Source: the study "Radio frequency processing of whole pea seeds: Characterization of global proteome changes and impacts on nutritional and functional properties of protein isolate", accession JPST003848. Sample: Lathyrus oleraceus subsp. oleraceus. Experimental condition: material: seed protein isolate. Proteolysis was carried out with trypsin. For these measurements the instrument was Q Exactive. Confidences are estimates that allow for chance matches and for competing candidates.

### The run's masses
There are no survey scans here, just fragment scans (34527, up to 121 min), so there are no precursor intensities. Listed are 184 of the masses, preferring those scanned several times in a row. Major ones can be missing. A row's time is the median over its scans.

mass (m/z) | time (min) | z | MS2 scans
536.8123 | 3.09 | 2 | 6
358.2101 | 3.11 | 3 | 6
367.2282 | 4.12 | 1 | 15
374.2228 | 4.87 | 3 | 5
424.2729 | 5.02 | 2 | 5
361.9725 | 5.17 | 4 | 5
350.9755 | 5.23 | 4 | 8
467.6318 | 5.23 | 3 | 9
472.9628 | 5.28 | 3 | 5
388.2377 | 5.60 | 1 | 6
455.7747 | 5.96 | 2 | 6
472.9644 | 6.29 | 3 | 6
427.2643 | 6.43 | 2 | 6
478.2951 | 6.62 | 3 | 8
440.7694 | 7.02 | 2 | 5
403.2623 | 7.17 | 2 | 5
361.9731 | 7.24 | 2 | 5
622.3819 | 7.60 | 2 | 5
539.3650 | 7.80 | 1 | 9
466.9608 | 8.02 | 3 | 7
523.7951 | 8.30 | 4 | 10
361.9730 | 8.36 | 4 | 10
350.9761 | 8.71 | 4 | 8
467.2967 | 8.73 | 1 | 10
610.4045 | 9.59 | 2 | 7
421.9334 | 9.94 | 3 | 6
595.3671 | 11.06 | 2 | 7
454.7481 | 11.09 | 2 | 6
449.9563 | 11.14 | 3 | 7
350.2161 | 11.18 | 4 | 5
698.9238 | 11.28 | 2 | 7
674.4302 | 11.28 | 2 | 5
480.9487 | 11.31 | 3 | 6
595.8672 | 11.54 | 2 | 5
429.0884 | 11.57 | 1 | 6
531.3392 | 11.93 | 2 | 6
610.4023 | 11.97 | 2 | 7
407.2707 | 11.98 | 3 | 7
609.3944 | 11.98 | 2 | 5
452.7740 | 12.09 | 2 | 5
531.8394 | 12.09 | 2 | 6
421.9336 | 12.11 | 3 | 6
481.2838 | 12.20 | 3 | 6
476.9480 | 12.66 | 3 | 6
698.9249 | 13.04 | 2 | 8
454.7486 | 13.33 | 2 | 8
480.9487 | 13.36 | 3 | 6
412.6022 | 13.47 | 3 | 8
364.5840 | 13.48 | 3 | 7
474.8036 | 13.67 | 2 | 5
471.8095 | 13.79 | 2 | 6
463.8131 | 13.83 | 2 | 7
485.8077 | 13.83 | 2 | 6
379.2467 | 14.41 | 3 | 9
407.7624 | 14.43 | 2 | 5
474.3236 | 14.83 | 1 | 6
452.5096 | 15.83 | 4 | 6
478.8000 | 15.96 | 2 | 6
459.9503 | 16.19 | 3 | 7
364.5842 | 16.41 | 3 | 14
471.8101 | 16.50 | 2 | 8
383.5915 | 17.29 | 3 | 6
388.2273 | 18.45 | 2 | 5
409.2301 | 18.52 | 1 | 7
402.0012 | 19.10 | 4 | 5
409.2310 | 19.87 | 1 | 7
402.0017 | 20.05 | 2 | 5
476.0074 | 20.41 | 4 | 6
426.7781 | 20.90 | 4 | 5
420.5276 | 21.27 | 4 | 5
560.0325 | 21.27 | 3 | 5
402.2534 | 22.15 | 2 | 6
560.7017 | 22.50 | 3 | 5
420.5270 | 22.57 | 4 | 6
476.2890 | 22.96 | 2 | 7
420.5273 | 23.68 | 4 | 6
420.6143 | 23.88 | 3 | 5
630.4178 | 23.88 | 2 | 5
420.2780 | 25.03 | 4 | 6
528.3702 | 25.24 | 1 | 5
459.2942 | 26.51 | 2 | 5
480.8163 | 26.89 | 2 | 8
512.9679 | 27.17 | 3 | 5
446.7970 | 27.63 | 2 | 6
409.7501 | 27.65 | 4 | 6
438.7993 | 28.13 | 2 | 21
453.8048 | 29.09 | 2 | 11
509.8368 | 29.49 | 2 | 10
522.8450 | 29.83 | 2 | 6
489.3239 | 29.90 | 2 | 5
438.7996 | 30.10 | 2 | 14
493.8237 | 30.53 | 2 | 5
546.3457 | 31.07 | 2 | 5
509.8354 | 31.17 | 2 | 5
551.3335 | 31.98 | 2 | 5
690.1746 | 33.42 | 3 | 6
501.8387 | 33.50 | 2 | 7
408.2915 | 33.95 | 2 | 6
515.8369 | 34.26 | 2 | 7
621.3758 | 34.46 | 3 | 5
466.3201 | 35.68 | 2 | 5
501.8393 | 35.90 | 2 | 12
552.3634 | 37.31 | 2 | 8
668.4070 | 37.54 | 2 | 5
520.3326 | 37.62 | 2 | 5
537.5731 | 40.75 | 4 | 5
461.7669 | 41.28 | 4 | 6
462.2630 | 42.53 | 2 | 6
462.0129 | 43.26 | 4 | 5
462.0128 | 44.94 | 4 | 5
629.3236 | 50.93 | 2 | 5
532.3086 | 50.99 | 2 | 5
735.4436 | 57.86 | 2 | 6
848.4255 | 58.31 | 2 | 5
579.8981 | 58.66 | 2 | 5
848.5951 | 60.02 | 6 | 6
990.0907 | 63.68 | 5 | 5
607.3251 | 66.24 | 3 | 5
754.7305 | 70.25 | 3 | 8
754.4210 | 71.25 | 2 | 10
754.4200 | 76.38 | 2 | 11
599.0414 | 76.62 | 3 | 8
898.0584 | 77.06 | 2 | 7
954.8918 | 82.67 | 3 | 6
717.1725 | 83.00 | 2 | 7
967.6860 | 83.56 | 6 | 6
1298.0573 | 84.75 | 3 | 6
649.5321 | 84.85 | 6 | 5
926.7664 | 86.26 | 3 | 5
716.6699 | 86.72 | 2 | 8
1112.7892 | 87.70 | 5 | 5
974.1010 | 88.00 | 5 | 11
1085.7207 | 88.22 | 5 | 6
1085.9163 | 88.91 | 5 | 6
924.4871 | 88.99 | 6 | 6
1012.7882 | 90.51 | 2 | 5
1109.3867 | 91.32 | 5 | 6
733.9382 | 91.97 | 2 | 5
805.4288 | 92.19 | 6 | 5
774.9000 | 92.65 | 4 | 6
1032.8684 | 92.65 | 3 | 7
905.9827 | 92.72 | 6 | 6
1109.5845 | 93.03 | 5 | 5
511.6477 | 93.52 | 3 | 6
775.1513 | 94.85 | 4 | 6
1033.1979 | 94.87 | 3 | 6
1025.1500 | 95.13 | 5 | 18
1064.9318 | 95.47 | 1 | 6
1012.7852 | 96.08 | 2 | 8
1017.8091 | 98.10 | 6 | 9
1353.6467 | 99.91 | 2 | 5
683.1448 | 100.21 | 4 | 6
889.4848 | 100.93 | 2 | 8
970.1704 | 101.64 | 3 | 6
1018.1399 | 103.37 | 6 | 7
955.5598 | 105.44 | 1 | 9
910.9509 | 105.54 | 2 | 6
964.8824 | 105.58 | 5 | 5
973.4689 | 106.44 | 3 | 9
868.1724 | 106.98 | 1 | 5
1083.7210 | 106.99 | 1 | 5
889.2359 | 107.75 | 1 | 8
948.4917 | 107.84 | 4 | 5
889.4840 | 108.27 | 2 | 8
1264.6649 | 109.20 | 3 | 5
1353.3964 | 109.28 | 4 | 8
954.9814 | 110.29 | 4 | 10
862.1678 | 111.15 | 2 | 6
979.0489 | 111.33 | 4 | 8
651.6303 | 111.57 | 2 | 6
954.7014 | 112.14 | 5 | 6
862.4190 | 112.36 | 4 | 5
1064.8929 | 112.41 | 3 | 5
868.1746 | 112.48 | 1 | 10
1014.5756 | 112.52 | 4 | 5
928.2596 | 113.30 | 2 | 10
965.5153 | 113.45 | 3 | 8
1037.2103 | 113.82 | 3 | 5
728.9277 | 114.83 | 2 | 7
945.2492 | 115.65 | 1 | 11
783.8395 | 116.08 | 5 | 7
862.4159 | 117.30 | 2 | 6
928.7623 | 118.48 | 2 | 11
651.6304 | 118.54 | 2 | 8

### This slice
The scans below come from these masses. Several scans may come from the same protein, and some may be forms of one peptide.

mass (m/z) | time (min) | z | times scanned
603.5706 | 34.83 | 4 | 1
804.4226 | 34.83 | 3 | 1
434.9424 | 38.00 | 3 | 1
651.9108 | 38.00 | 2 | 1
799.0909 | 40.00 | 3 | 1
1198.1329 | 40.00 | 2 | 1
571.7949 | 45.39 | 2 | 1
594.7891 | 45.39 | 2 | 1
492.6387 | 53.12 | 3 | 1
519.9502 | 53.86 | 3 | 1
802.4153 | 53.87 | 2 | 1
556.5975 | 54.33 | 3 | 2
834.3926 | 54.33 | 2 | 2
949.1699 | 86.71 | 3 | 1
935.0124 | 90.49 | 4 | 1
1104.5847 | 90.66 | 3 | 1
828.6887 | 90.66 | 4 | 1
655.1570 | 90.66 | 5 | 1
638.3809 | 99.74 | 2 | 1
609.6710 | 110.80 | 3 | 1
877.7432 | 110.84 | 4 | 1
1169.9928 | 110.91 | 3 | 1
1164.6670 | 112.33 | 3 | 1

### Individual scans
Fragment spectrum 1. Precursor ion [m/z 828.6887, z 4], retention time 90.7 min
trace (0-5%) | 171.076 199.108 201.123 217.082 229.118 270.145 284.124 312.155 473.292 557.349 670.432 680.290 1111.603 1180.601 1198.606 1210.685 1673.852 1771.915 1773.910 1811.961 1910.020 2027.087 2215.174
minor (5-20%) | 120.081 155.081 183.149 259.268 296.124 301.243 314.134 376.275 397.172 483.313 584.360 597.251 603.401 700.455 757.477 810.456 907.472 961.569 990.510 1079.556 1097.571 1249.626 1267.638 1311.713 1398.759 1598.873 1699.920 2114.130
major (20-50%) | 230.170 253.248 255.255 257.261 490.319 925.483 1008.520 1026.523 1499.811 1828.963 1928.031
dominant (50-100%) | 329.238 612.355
Labelled peaks: nothing assigned
Sequences that fit: unidentified

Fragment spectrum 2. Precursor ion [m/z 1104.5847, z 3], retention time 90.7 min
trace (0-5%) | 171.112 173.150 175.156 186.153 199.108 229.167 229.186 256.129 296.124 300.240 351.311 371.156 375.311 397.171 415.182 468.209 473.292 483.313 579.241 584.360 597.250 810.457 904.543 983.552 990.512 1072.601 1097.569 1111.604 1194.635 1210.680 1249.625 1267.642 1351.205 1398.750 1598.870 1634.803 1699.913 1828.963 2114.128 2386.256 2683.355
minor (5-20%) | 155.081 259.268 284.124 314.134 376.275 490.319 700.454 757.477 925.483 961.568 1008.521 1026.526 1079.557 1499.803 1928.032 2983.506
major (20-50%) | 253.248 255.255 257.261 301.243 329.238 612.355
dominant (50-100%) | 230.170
Labelled peaks: nothing assigned
Sequences that fit: not identified

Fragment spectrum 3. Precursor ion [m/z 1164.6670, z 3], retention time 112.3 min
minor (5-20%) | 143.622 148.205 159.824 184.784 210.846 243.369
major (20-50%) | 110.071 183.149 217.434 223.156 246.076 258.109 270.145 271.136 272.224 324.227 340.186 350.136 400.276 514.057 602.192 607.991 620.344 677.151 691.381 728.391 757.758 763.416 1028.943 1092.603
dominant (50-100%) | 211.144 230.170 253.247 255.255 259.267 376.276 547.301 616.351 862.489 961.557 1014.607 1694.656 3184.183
Labelled peaks: y1 = 376.276, y3 = 620.344, y4 = 691.381, y7 = 1014.607, b2 = 400.276, b4 = 616.351, b5 = 763.416, b6 = 862.489, b7 = 961.557, b8 = 1092.603, int(AAD) = 258.109, int(LPL) = 324.227, int(EPL) = 340.186, imm(H) = 110.071, tag ion = 230.170
Sequences that fit: {"[TMT6plex]-GISEFVVMAADAEPLEILLHLPLLAEDK[TMT6plex]": "good"}
From: RNA binding protein snu13 (KIW84_041349, A0A9D4XCE2)

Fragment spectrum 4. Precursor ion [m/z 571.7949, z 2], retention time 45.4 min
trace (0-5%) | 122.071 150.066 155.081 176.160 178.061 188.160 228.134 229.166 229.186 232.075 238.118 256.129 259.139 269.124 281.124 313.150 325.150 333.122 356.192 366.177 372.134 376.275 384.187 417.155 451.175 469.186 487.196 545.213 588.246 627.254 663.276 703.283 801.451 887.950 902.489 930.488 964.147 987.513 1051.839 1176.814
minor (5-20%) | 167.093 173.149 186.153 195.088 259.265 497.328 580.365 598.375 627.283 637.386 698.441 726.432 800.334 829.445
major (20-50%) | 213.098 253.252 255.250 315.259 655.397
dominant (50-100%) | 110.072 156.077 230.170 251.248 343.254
Labelled peaks: y1 = 156.077, y2 = 213.098, y4 = 417.155, y6 = 545.213, y8 = 703.283, y9 = 800.334, b1 = 343.254, b3 = 497.328, b4 = 598.375, b5 = 655.397, b6 = 726.432, b7 = 829.445, b8 = 930.488, b9 = 987.513, y2-H2O = 195.088, b4-H2O = 580.365, b5-H2O = 637.386, a1 = 315.259, a6 = 698.441, a7 = 801.451, a8 = 902.489, int(PG) = 155.081, int(GAC) = 232.075, int(PGT-H2O) = 238.118, int(PGT) = 256.129, int(PGTG) = 313.150, int(TGAC) = 333.122, int(PGTGA) = 384.187, int(PGTGAC) = 487.196, imm(H) = 110.072, tag ion = 230.170
Sequences that fit: {"[+229.1629]-LPGTGACTGH": "good"}
From: Dehydrin DHN3 (DHN3, P28641)

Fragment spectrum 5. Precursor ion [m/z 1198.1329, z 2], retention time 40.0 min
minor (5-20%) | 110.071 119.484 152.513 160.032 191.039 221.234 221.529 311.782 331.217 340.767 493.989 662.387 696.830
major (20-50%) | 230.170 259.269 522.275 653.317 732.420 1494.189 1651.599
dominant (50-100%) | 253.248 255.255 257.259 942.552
Labelled peaks: y6 = 732.420, y8 = 942.552, b2 = 522.275, b3 = 653.317, a1 = 331.217, imm(H) = 110.071, tag ion = 230.170
Sequences that fit: {"[TMT6plex]-EYMTGPTHGIHPLANGGGK[TMT6plex]": "tentative"}
From: Oil body-associated protein 1A (KIW84_052913, A0A9D4WRN6), if the peptide is right

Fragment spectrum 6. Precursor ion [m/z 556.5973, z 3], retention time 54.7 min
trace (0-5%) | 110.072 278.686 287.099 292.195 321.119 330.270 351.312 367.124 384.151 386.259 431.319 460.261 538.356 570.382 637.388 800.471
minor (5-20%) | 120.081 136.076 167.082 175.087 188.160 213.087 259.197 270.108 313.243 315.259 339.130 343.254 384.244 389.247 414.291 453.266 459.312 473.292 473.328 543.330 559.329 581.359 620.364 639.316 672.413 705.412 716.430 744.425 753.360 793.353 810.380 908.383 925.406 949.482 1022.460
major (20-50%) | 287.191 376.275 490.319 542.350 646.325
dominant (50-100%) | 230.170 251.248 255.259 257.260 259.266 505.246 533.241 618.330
Labelled peaks: y1 = 376.275, y2 = 490.319, y3 = 639.316, y4 = 753.360, y5 = 810.380, y6 = 925.406, y7 = 1022.460, b1 = 287.191, b2 = 384.244, b3 = 533.241, b4 = 646.325, y2-NH3 = 473.292, y5-NH3 = 793.353, y6-NH3 = 908.383, a1 = 259.197, a3 = 505.246, a4 = 618.330, int(PDG) = 270.108, int(DGN) = 287.099, int(PDGN) = 384.151, tag ion = 230.170
Sequences that fit: {"[+229.1629]-GPC[+45.9877]IPDGNC[+45.9877]NK[+229.1629]": "good"}
From: Defensin-2 (P81930)

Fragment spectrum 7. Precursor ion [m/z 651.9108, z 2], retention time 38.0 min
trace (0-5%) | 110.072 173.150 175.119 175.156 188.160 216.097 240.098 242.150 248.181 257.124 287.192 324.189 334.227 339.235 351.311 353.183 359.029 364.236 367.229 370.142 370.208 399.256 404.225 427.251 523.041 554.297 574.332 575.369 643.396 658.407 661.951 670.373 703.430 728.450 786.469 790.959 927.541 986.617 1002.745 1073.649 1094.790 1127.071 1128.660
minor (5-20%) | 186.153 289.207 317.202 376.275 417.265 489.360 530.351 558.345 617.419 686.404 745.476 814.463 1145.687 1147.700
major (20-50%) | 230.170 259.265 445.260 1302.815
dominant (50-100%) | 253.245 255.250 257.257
Labelled peaks: y1 = 376.275, y2 = 489.360, y3 = 617.419, y4 = 745.476, y6 = 986.617, b1 = 317.202, b2 = 445.260, b3 = 558.345, b4 = 686.404, b5 = 814.463, b6 = 927.541, y4-NH3 = 728.450, b2-H2O = 427.251, a1 = 289.207, a2 = 417.265, a3 = 530.351, a4 = 658.407, a5 = 786.469, precursor-NH3^2 = 643.396, precursor = 1302.815, int(QIQ) = 370.208, tag ion = 230.170
Sequences that fit: {"[TMT6plex]-SQIQQLK[TMT6plex]": "firm"}
From: RNA binding protein snu13 (KIW84_041349, A0A9D4XCE2)

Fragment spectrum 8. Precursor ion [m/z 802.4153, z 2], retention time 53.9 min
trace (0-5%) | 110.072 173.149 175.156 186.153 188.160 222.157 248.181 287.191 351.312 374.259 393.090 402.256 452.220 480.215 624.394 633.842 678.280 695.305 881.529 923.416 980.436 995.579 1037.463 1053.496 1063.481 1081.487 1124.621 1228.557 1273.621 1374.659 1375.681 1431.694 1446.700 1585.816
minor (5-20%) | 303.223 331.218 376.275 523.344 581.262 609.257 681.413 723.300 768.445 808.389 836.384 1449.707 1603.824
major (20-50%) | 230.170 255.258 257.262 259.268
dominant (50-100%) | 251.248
Labelled peaks: y1 = 376.275, y2 = 523.344, y3 = 624.394, y4 = 681.413, y5 = 768.445, y6 = 881.529, y7 = 995.579, y8 = 1124.621, y9 = 1273.621, b1 = 331.218, b2 = 480.215, b3 = 609.257, b4 = 723.300, b5 = 836.384, b6 = 923.416, b7 = 980.436, b8 = 1081.487, b9 = 1228.557, b8-H2O = 1063.481, a1 = 303.223, a2 = 452.220, a3 = 581.262, a4 = 695.305, a5 = 808.389, a8 = 1053.496, precursor = 1603.824, int(C[+45.9877]EN) = 393.090, tag ion = 230.170
Sequences that fit: {"[+229.1629]-TC[+45.9877]ENLSGTFK[+229.1629]": "good"}
From: Defensin-2 (P81930)

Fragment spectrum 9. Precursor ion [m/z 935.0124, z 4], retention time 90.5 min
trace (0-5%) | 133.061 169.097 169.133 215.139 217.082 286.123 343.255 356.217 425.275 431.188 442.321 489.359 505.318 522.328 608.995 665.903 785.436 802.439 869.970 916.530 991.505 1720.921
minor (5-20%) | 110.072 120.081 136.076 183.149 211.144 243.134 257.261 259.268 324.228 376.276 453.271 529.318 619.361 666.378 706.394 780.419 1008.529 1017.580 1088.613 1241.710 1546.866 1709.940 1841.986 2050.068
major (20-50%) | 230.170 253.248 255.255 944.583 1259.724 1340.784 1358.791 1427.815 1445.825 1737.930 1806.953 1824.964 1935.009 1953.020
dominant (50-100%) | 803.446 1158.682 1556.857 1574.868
Labelled peaks: y1 = 376.276, y2 = 505.318, y3 = 619.361, y4 = 706.394, y5 = 803.446, y6 = 916.530, y7 = 1017.580, y8 = 1088.613, b4 = 944.583, b5^2 = 522.328, b6 = 1158.682, b7 = 1259.724, b8 = 1358.791, b9 = 1445.825, b10 = 1574.868, b11 = 1737.930, b12 = 1824.964, b13 = 1953.020, b14 = 2050.068, y5-H2O = 785.436, b7-H2O = 1241.710, b8-H2O = 1340.784, b9-H2O = 1427.815, b10-H2O = 1556.857, b12-H2O = 1806.953, b13-H2O = 1935.009, a10 = 1546.866, a11 = 1709.940, int(PL-CO) = 183.149, int(PL) = 211.144, int(TI) = 215.139, int(DT) = 217.082, int(IE) = 243.134, int(PLL) = 324.228, int(LLE) = 356.217, int(PLLE) = 453.271, imm(Y) = 136.076, tag ion = 230.170
Sequences that fit: {"[TMT6plex]-K[TMT6plex]IEDVDTVSEYSQPLLELMATIPSNEK[TMT6plex]": "firm"}
From: (S)-hydroxynitrile lyase (KIW84_042723, A0A9D4XFZ5)

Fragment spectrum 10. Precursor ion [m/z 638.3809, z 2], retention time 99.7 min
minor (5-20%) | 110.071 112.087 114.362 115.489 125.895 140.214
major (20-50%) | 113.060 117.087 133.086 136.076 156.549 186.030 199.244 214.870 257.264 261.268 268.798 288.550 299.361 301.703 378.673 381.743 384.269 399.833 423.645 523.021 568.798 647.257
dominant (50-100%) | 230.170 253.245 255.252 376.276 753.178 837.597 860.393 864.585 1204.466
Labelled peaks: nothing assigned
Sequences that fit: no reliable match

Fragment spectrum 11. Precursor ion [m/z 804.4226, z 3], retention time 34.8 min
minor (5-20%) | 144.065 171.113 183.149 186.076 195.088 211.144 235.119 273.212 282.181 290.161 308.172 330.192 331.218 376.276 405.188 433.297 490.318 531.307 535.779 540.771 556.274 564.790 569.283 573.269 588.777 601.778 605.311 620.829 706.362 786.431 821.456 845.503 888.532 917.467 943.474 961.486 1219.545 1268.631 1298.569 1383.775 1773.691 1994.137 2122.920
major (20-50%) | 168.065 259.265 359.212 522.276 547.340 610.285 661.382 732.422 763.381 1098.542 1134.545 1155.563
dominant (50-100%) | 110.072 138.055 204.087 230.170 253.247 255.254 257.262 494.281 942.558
Labelled peaks: y1 = 376.276, y2 = 433.297, y3 = 490.318, y4 = 547.340, y5 = 661.382, y6 = 732.422, y7 = 845.503, y8 = 942.558, y15^2 = 821.456, b1 = 359.212, b2 = 522.276, b9^2 = 610.285, b3-CH4SO = 605.311, b4-CH4SO = 706.362, b5-CH4SO = 763.381, b7-CH4SO = 961.486, b8-CH4SO = 1098.542, b9-CH4SO = 1155.563, a1 = 331.218, a2 = 494.281, int(PLA) = 282.181, int(HGI) = 308.172, imm(H) = 110.072, tag ion = 230.170
Sequences that fit: {"[TMT6plex]-EYM[Oxidation]TGPTHGIHPLANGGGK[TMT6plex]": "firm"}
From: Oil body-associated protein 1A (KIW84_052913, A0A9D4WRN6)

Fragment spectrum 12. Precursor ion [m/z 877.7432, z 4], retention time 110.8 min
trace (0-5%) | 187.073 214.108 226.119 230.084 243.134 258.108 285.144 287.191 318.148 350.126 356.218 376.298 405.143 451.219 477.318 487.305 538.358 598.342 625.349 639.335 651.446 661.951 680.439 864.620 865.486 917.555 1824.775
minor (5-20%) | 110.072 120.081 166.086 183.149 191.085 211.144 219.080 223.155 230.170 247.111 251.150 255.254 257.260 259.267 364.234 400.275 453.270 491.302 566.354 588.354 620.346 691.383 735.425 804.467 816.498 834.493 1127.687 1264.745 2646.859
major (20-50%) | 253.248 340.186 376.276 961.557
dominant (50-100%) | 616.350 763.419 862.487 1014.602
Against scan 3, this peptide measures about 15.96 Da heavier. The peaks in common include that scan's b4, b5, b6, b7, y1, y3, y4 and y7.
Labelled peaks: y1 = 376.276, y2 = 491.302, y3 = 620.346, y4 = 691.383, y5 = 804.467, y6 = 917.555, y7 = 1014.602, y8 = 1127.687, y9 = 1264.745, b1 = 287.191, b2 = 400.275, b3 = 487.305, b4 = 616.350, b5 = 763.419, b6 = 862.487, b7 = 961.557, b4-H2O = 598.342, a4 = 588.354, a5 = 735.425, a6 = 834.493, int(PL-CO) = 183.149, int(AD) = 187.073, int(M[Oxidation]A-CO) = 191.085, int(PL) = 211.144, int(M[Oxidation]A) = 219.080, int(LH-CO) = 223.155, int(LE) = 243.134, int(VM[Oxidation]) = 247.111, int(LH) = 251.150, int(AAD) = 258.108, int(VM[Oxidation]A) = 318.148, int(EPL) = 340.186, int(LEI) = 356.218, int(LLH) = 364.234, int(M[Oxidation]AAD) = 405.143, int(PLEI) = 453.270, int(ILLH) = 477.318, int(PLEIL) = 566.354, int(PLLAED) = 639.335, imm(H) = 110.072, imm(F) = 120.081, tag ion = 230.170
Sequences that fit: {"[TMT6plex]-GISEFVVM[Oxidation]AADAEPLEILLHLPLLAEDK[TMT6plex]": "firm"}
From: RNA binding protein snu13 (KIW84_041349, A0A9D4XCE2)

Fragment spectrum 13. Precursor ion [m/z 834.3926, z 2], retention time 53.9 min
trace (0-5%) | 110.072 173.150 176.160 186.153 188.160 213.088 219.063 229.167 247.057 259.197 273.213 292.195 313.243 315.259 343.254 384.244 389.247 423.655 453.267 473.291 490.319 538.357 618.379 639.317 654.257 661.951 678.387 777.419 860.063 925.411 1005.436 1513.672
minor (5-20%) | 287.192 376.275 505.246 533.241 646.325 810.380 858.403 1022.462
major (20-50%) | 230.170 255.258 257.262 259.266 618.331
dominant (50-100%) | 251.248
Same neutral mass as scan 6, at another charge. The peaks in common include that scan's b3, b4, y1, y2, y3, y5, y6 and y7.
Labelled peaks: y1 = 376.275, y2 = 490.319, y3 = 639.317, y5 = 810.380, y6 = 925.411, y7 = 1022.462, b1 = 287.192, b2 = 384.244, b3 = 533.241, b4 = 646.325, b6 = 858.403, y2-NH3 = 473.291, y7-NH3 = 1005.436, a1 = 259.197, a3 = 505.246, a4 = 618.331, tag ion = 230.170
Sequences that fit: {"[+229.1629]-GPC[+45.9877]IPDGNC[+45.9877]NK[+229.1629]": "good"}
From: Defensin-2 (P81930)

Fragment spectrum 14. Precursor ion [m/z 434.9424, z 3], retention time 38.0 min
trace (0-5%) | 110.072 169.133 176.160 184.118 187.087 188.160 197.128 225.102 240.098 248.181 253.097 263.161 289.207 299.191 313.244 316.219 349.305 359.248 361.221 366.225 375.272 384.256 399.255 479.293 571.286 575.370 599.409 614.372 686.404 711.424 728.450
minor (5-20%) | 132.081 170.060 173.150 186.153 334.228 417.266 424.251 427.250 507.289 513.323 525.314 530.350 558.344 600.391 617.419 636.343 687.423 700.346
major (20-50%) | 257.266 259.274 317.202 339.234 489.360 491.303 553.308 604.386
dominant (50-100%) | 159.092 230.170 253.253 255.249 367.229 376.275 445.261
The same neutral mass as scan 7, in a different charge state and at about the same time. Shared peaks include scan 7's b1, b2, b3, b4, y1, y2 and y3.
Labelled peaks: y1 = 376.275, y2 = 489.360, y3 = 617.419, b1 = 317.202, b2 = 445.261, b3 = 558.344, b4 = 686.404, y1-NH3 = 359.248, y3-H2O = 599.409, y3-NH3 = 600.391, y4-NH3 = 728.450, b2-H2O = 427.250, a1 = 289.207, a2 = 417.266, a3 = 530.350, tag ion = 230.170
Sequences that fit: {"[TMT6plex]-SQIQQLK[TMT6plex]": "firm"}
From: RNA binding protein snu13 (KIW84_041349, A0A9D4XCE2)

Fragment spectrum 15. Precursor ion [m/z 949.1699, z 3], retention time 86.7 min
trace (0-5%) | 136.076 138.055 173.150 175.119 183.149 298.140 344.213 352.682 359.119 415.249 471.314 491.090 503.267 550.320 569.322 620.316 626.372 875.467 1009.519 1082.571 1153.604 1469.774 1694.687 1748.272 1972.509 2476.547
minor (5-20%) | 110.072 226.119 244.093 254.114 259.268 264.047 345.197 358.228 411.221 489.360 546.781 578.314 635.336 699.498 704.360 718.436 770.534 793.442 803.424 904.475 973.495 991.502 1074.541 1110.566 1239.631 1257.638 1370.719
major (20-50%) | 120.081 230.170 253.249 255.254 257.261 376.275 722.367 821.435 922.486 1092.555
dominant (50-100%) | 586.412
Labelled peaks: y1 = 376.275, y2 = 489.360, y3 = 586.412, y4 = 699.498, y5 = 770.534, b1 = 358.228, b2 = 415.249, b3 = 578.314, b4 = 635.336, b5 = 722.367, b6 = 821.435, b7 = 922.486, b8 = 1009.519, b9 = 1110.566, b10 = 1257.638, b11 = 1370.719, b12 = 1469.774, b5-H2O = 704.360, b6-H2O = 803.424, b7-H2O = 904.475, b8-H2O = 991.502, b9-H2O = 1092.555, b10-H2O = 1239.631, a3 = 550.320, a6 = 793.442, a9 = 1082.571, int(NE) = 244.093, int(C[+45.9877]N) = 264.047, int(NED) = 359.119, imm(F) = 120.081, imm(Y) = 136.076, tag ion = 230.170
Sequences that fit: {"[+229.1629]-QGYGSVTSTFIVC[+45.9877]NEDVAIPLK[+229.1629]": "good"}
From: (S)-hydroxynitrile lyase (KIW84_042723, A0A9D4XFZ5)

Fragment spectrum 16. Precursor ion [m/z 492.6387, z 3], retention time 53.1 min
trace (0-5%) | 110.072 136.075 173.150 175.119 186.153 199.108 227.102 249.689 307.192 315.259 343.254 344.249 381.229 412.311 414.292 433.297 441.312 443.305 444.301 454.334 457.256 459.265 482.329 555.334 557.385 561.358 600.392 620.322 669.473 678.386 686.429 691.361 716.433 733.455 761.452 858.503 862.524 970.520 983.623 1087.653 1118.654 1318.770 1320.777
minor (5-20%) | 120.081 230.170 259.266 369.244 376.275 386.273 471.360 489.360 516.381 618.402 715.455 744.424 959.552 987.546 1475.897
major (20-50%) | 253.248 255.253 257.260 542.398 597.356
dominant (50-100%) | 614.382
Labelled peaks: y1 = 376.275, y2 = 489.360, y3 = 618.402, y4 = 715.455, y5 = 862.524, b1 = 386.273, b3 = 614.382, b4 = 761.452, b4^2 = 381.229, b5 = 858.503, b6 = 987.546, y3-H2O = 600.392, b2-NH3 = 482.329, b3-NH3 = 597.356, b4-NH3 = 744.424, b6-NH3 = 970.520, a2 = 471.360, a4 = 733.455, a6 = 959.552, precursor = 1475.897, int(PE-CO) = 199.108, int(PE) = 227.102, imm(F) = 120.081, tag ion = 230.170
Sequences that fit: {"[TMT6plex]-RLDFPELK[TMT6plex]": "firm"}
From: Lactoylglutathione lyase (KIW84_074612, A0A9D4ZYU4)

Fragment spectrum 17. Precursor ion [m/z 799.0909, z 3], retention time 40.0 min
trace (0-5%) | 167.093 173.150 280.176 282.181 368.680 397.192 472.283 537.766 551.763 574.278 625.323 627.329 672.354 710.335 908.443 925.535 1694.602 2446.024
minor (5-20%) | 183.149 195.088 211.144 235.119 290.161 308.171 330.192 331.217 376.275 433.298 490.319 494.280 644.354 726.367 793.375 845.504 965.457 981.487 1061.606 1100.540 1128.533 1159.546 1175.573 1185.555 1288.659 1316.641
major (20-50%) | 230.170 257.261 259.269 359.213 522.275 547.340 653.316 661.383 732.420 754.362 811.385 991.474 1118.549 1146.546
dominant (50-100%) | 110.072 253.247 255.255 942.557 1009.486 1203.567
Compared with scan 11, the neutral mass is about 16.00 Da lighter. Recurring here: that scan's y1, y2, y3, y4, y5, y6, y7 and y8.
Labelled peaks: y1 = 376.275, y2 = 433.298, y3 = 490.319, y4 = 547.340, y5 = 661.383, y6 = 732.420, y7 = 845.504, y8 = 942.557, b1 = 359.213, b2 = 522.275, b3 = 653.316, b4 = 754.362, b5 = 811.385, b6 = 908.443, b7 = 1009.486, b8 = 1146.546, b9 = 1203.567, b10 = 1316.641, y5-NH3 = 644.354, y8-NH3 = 925.535, b5-H2O = 793.375, b7-H2O = 991.474, b8-H2O = 1128.533, b9-H2O = 1185.555, a1 = 331.217, a2 = 494.280, a3 = 625.323, a4 = 726.367, a7 = 981.487, a8 = 1118.549, a9 = 1175.573, a10 = 1288.659, int(HG-CO) = 167.093, int(PL-CO) = 183.149, int(HG) = 195.088, int(PL) = 211.144, int(HP) = 235.119, int(PLA) = 282.181, int(HGI) = 308.171, imm(H) = 110.072, tag ion = 230.170
Sequences that fit: {"[TMT6plex]-EYMTGPTHGIHPLANGGGK[TMT6plex]": "firm"}
From: Oil body-associated protein 1A (KIW84_052913, A0A9D4WRN6)

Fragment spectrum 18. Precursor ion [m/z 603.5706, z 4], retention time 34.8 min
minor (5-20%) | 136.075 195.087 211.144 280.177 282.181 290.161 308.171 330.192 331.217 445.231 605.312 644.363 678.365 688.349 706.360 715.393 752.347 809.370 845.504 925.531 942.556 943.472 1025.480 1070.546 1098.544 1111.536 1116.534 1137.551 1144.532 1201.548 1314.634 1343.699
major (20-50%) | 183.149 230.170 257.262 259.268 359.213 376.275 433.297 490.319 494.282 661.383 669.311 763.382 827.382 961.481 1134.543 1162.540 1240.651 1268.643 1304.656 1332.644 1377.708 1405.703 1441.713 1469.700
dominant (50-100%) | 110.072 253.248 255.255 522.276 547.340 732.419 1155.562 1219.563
The same neutral mass as scan 11, at another charge and at about the same time. Shared peaks include that scan's y1, y2, y3, y4, y5, y6, y7 and y8.
Labelled peaks: y1 = 376.275, y2 = 433.297, y3 = 490.319, y4 = 547.340, y5 = 661.383, y6 = 732.419, y7 = 845.504, y8 = 942.556, b1 = 359.213, b2 = 522.276, b3 = 669.311, b5 = 827.382, b7 = 1025.480, b8 = 1162.540, b9 = 1219.563, b10 = 1332.644, b11 = 1469.700, b16^2 = 961.481, y5-NH3 = 644.363, y6-NH3 = 715.393, y8-NH3 = 925.531, b3-CH4SO = 605.312, b4-CH4SO = 706.360, b4-H2O = 752.347, b5-CH4SO = 763.382, b5-H2O = 809.370, b8-CH4SO = 1098.544, b8-H2O = 1144.532, b9-CH4SO = 1155.562, b9-H2O = 1201.548, b10-CH4SO = 1268.643, b10-H2O = 1314.634, b11-CH4SO = 1405.703, a1 = 331.217, a2 = 494.282, a8 = 1134.543, a10 = 1304.656, a11 = 1441.713, int(PL-CO) = 183.149, int(HG) = 195.087, int(PL) = 211.144, int(PLA) = 282.181, int(HGI) = 308.171, int(HGIH) = 445.231, imm(H) = 110.072, imm(Y) = 136.075, tag ion = 230.170
Sequences that fit: {"[TMT6plex]-EYM[Oxidation]TGPTHGIHPLANGGGK[TMT6plex]": "firm"}
From: Oil body-associated protein 1A (KIW84_052913, A0A9D4WRN6)

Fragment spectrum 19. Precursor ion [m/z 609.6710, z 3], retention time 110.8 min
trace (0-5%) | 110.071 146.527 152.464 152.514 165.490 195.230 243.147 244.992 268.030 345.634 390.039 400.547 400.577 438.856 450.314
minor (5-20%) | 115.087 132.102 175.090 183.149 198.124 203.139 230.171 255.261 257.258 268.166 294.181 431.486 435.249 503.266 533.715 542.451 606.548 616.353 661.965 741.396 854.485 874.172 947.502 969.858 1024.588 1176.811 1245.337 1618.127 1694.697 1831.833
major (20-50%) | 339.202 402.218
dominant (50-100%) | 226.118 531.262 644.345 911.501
Labelled peaks: y1 = 132.102, y2 = 203.139, b2 = 402.218, b3 = 531.262, b4 = 644.345, b5 = 741.396, b6 = 854.485, b7 = 911.501, b8 = 1024.588, a3 = 503.266, a4 = 616.353, int(PQ-CO) = 198.124, int(PQ) = 226.118, int(PLG) = 268.166, int(IPQ) = 339.202, tag ion = 230.171
Sequences that fit: {"[TMT6plex]-GDELPLGIPQLMMAL": "firm"}
From: Oil body-associated protein 1A (KIW84_052913, A0A9D4WRN6)

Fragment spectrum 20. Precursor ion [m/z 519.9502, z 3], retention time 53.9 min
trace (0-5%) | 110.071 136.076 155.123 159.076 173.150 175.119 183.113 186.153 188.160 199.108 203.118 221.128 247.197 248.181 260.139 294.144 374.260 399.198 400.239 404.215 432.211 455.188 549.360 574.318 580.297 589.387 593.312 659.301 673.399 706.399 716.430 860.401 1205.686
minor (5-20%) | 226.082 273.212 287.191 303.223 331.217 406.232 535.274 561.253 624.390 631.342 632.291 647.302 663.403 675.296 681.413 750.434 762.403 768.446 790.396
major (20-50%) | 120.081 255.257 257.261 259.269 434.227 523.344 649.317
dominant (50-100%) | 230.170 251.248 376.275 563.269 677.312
Compared with scan 8, the neutral mass is about 45.99 Da lighter. Recurring here: that scan's b1, y1, y2, y3, y4 and y5. Shifted by that mass: that scan's b2 to 434.227, b3 to 563.269, b4 to 677.312, b5 to 790.396.
Labelled peaks: y1 = 376.275, y2 = 523.344, y3 = 624.390, y4 = 681.413, y5 = 768.446, b1 = 331.217, b2 = 434.227, b3 = 563.269, b4 = 677.312, b5 = 790.396, y4-H2O = 663.403, y5-H2O = 750.434, b4-H2O = 659.301, b6-NH3 = 860.401, a1 = 303.223, a2 = 406.232, a3 = 535.274, a4 = 649.317, a5 = 762.403, int(GT) = 159.076, imm(F) = 120.081, tag ion = 230.170
Sequences that fit: {"[+229.1629]-TCENLSGTFK[+229.1629]": "good"}
From: Defensin-2 (P81930)

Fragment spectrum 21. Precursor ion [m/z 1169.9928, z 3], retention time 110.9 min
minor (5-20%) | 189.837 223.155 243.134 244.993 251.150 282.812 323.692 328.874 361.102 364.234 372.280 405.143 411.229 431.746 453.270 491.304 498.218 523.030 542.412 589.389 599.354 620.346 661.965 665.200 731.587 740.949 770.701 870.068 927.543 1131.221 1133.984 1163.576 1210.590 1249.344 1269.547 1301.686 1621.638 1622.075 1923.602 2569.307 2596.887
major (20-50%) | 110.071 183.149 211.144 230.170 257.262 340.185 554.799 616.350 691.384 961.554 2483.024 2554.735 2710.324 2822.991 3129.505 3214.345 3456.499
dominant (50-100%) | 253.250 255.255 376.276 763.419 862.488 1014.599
The same neutral mass as scan 12, in a different charge state and at about the same time. The peaks in common include that scan's b5, b6, b7, y1, y2, y3, y4 and y7.
Labelled peaks: y1 = 376.276, y2 = 491.304, y3 = 620.346, y4 = 691.384, y7 = 1014.599, b4 = 616.350, b5 = 763.419, b6 = 862.488, b7 = 961.554, b11-CH4SO = 1301.686, a2 = 372.280, int(EPL) = 340.185, int(LLH) = 364.234, int(M[Oxidation]AAD) = 405.143, int(PLEI) = 453.270, imm(H) = 110.071, tag ion = 230.170
Sequences that fit: {"[TMT6plex]-GISEFVVM[Oxidation]AADAEPLEILLHLPLLAEDK[TMT6plex]": "good"}
From: RNA binding protein snu13 (KIW84_041349, A0A9D4XCE2)

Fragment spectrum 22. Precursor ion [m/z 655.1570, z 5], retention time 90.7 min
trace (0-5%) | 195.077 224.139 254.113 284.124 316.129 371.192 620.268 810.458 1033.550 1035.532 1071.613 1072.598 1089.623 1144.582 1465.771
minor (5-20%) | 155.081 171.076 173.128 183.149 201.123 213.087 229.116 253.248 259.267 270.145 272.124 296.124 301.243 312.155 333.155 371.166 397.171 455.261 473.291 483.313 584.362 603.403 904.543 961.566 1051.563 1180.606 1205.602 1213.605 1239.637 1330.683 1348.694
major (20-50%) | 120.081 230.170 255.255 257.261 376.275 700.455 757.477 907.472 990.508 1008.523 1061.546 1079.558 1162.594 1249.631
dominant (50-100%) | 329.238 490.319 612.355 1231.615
Labelled peaks: y1 = 376.275, y2 = 490.319, y3 = 603.403, y4 = 700.455, y5 = 757.477, y6 = 904.543, y7 = 961.566, y8 = 1089.623, b1 = 329.238, b3 = 483.313, b4 = 612.355, b6 = 810.458, b7 = 907.472, b8 = 1008.523, b9 = 1079.558, b10 = 1180.606, b13 = 1465.771, y2-NH3 = 473.291, y8-NH3 = 1072.598, b8-H2O = 990.508, b9-H2O = 1061.546, b10-H2O = 1162.594, b11-H2O = 1249.631, b12-H2O = 1348.694, a1 = 301.243, a4 = 584.362, a9 = 1051.563, int(PG) = 155.081, int(TV-CO) = 173.128, int(TV) = 201.123, int(VE) = 229.116, int(PGE) = 284.124, int(PTD[Dehydrated]) = 296.124, int(QGF) = 333.155, int(PTD[Dehydrated]T) = 397.171, imm(F) = 120.081, tag ion = 230.170
Sequences that fit: {"[TMT6plex]-VPGEPTD[Dehydrated]TATSVVETVTSTVQGFGPINK[TMT6plex]": "fair", "[TMT6plex]-VPGEPTDT[Dehydrated]ATSVVETVTSTVQGFGPINK[TMT6plex]": "speculative", "[TMT6plex]-VPGEPT[Dehydrated]DTATSVVETVTSTVQGFGPINK[TMT6plex]": "speculative"}
Too few site-determining ions to place the modification firmly.
From: Oil body-associated protein 1A (KIW84_052913, A0A9D4WRN6)

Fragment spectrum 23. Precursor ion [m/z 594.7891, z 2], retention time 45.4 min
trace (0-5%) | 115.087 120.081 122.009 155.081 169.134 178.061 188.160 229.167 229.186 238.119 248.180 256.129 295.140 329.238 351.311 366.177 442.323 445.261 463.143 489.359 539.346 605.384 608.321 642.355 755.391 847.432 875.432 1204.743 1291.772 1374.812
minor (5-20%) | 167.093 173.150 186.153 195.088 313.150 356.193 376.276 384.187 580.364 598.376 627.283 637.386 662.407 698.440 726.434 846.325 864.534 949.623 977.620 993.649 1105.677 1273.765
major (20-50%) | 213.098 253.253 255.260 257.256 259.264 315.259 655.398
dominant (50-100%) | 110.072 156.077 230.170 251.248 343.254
Relative to scan 4, this peptide measures about 45.99 Da heavier. Recurring here: scan 4's b1, b4, b5, b6, y1 and y2. Shifted by that mass: scan 4's b7 to 875.432, y4 to 463.143, y9 to 846.325.
Labelled peaks: y1 = 156.077, y2 = 213.098, y4 = 463.143, y9 = 846.325, b1 = 343.254, b4 = 598.376, b5 = 655.398, b6 = 726.434, b7 = 875.432, y2-H2O = 195.088, b4-H2O = 580.364, b5-H2O = 637.386, a1 = 315.259, a6 = 698.440, a7 = 847.432, int(PG) = 155.081, int(PGT-H2O) = 238.119, int(PGT) = 256.129, int(PGTG) = 313.150, int(PGTGA) = 384.187, imm(H) = 110.072, tag ion = 230.170
Sequences that fit: {"[+229.1629]-LPGTGAC[+45.9877]TGH": "good"}
From: Dehydrin DHN3 (DHN3, P28641)

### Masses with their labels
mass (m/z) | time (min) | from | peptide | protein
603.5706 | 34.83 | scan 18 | [TMT6plex]-EYM[Oxidation]TGPTHGIHPLANGGGK[TMT6plex] | Oil body-associated protein 1A (A0A9D4WRN6)
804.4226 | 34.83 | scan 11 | [TMT6plex]-EYM[Oxidation]TGPTHGIHPLANGGGK[TMT6plex] | Oil body-associated protein 1A (A0A9D4WRN6)
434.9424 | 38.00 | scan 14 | [TMT6plex]-SQIQQLK[TMT6plex] | RNA binding protein snu13 (A0A9D4XCE2)
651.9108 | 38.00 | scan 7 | [TMT6plex]-SQIQQLK[TMT6plex] | RNA binding protein snu13 (A0A9D4XCE2)
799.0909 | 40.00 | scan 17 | [TMT6plex]-EYMTGPTHGIHPLANGGGK[TMT6plex] | Oil body-associated protein 1A (A0A9D4WRN6)
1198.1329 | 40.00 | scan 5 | [TMT6plex]-EYMTGPTHGIHPLANGGGK[TMT6plex] (uncertain) | Oil body-associated protein 1A (A0A9D4WRN6), if the peptide is right
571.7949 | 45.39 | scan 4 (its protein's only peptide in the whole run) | [+229.1629]-LPGTGACTGH | DHN3 (rests on one peptide)
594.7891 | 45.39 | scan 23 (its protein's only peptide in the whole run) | [+229.1629]-LPGTGAC[+45.9877]TGH | DHN3 (rests on one peptide)
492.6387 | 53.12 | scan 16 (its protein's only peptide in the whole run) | [TMT6plex]-RLDFPELK[TMT6plex] | Lactoylglutathione lyase (A0A9D4ZYU4) (rests on one peptide)
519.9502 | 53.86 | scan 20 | [+229.1629]-TCENLSGTFK[+229.1629] | Defensin-2 (P81930)
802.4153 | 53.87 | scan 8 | [+229.1629]-TC[+45.9877]ENLSGTFK[+229.1629] | Defensin-2 (P81930)
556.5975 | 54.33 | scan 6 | [+229.1629]-GPC[+45.9877]IPDGNC[+45.9877]NK[+229.1629] | Defensin-2 (P81930)
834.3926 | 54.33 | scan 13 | [+229.1629]-GPC[+45.9877]IPDGNC[+45.9877]NK[+229.1629] | Defensin-2 (P81930)
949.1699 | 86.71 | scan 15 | [+229.1629]-QGYGSVTSTFIVC[+45.9877]NEDVAIPLK[+229.1629] | (S)-hydroxynitrile lyase (A0A9D4XFZ5)
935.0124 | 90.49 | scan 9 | [TMT6plex]-K[TMT6plex]IEDVDTVSEYSQPLLELMATIPSNEK[TMT6plex] | (S)-hydroxynitrile lyase (A0A9D4XFZ5)
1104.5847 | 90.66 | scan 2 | unlabelled | -
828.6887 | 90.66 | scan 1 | unlabelled | -
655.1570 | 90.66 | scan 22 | [TMT6plex]-VPGEPTD[Dehydrated]TATSVVETVTSTVQGFGPINK[TMT6plex] (site uncertain) | Oil body-associated protein 1A (A0A9D4WRN6)
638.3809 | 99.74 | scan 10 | unlabelled | -
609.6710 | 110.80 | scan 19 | [TMT6plex]-GDELPLGIPQLMMAL | Oil body-associated protein 1A (A0A9D4WRN6)
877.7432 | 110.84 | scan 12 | [TMT6plex]-GISEFVVM[Oxidation]AADAEPLEILLHLPLLAEDK[TMT6plex] | RNA binding protein snu13 (A0A9D4XCE2)
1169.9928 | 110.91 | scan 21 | [TMT6plex]-GISEFVVM[Oxidation]AADAEPLEILLHLPLLAEDK[TMT6plex] | RNA binding protein snu13 (A0A9D4XCE2)
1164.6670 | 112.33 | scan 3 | [TMT6plex]-GISEFVVMAADAEPLEILLHLPLLAEDK[TMT6plex] | RNA binding protein snu13 (A0A9D4XCE2)

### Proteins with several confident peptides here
- Scans 3, 7, 12, 14 and 21: 2 peptides of RNA binding protein snu13 (KIW84_041349, A0A9D4XCE2). These scans cover residues 147-174 and 212-218 of its 226 residues.
- Scans 6, 8, 13 and 20: 2 peptides of Defensin-2 (P81930). These scans cover residues 2-22 of its 47 residues.
- Scans 9 and 15: 2 peptides of (S)-hydroxynitrile lyase (KIW84_042723, A0A9D4XFZ5). These scans cover residues 53-79 and 197-218 of its 262 residues.
- Scans 11, 17, 18, 19 and 22: 3 peptides of Oil body-associated protein 1A (KIW84_052913, A0A9D4WRN6). These scans cover residues 10-37, 152-166 and 196-214 of its 239 residues. Scan 5 may belong here too.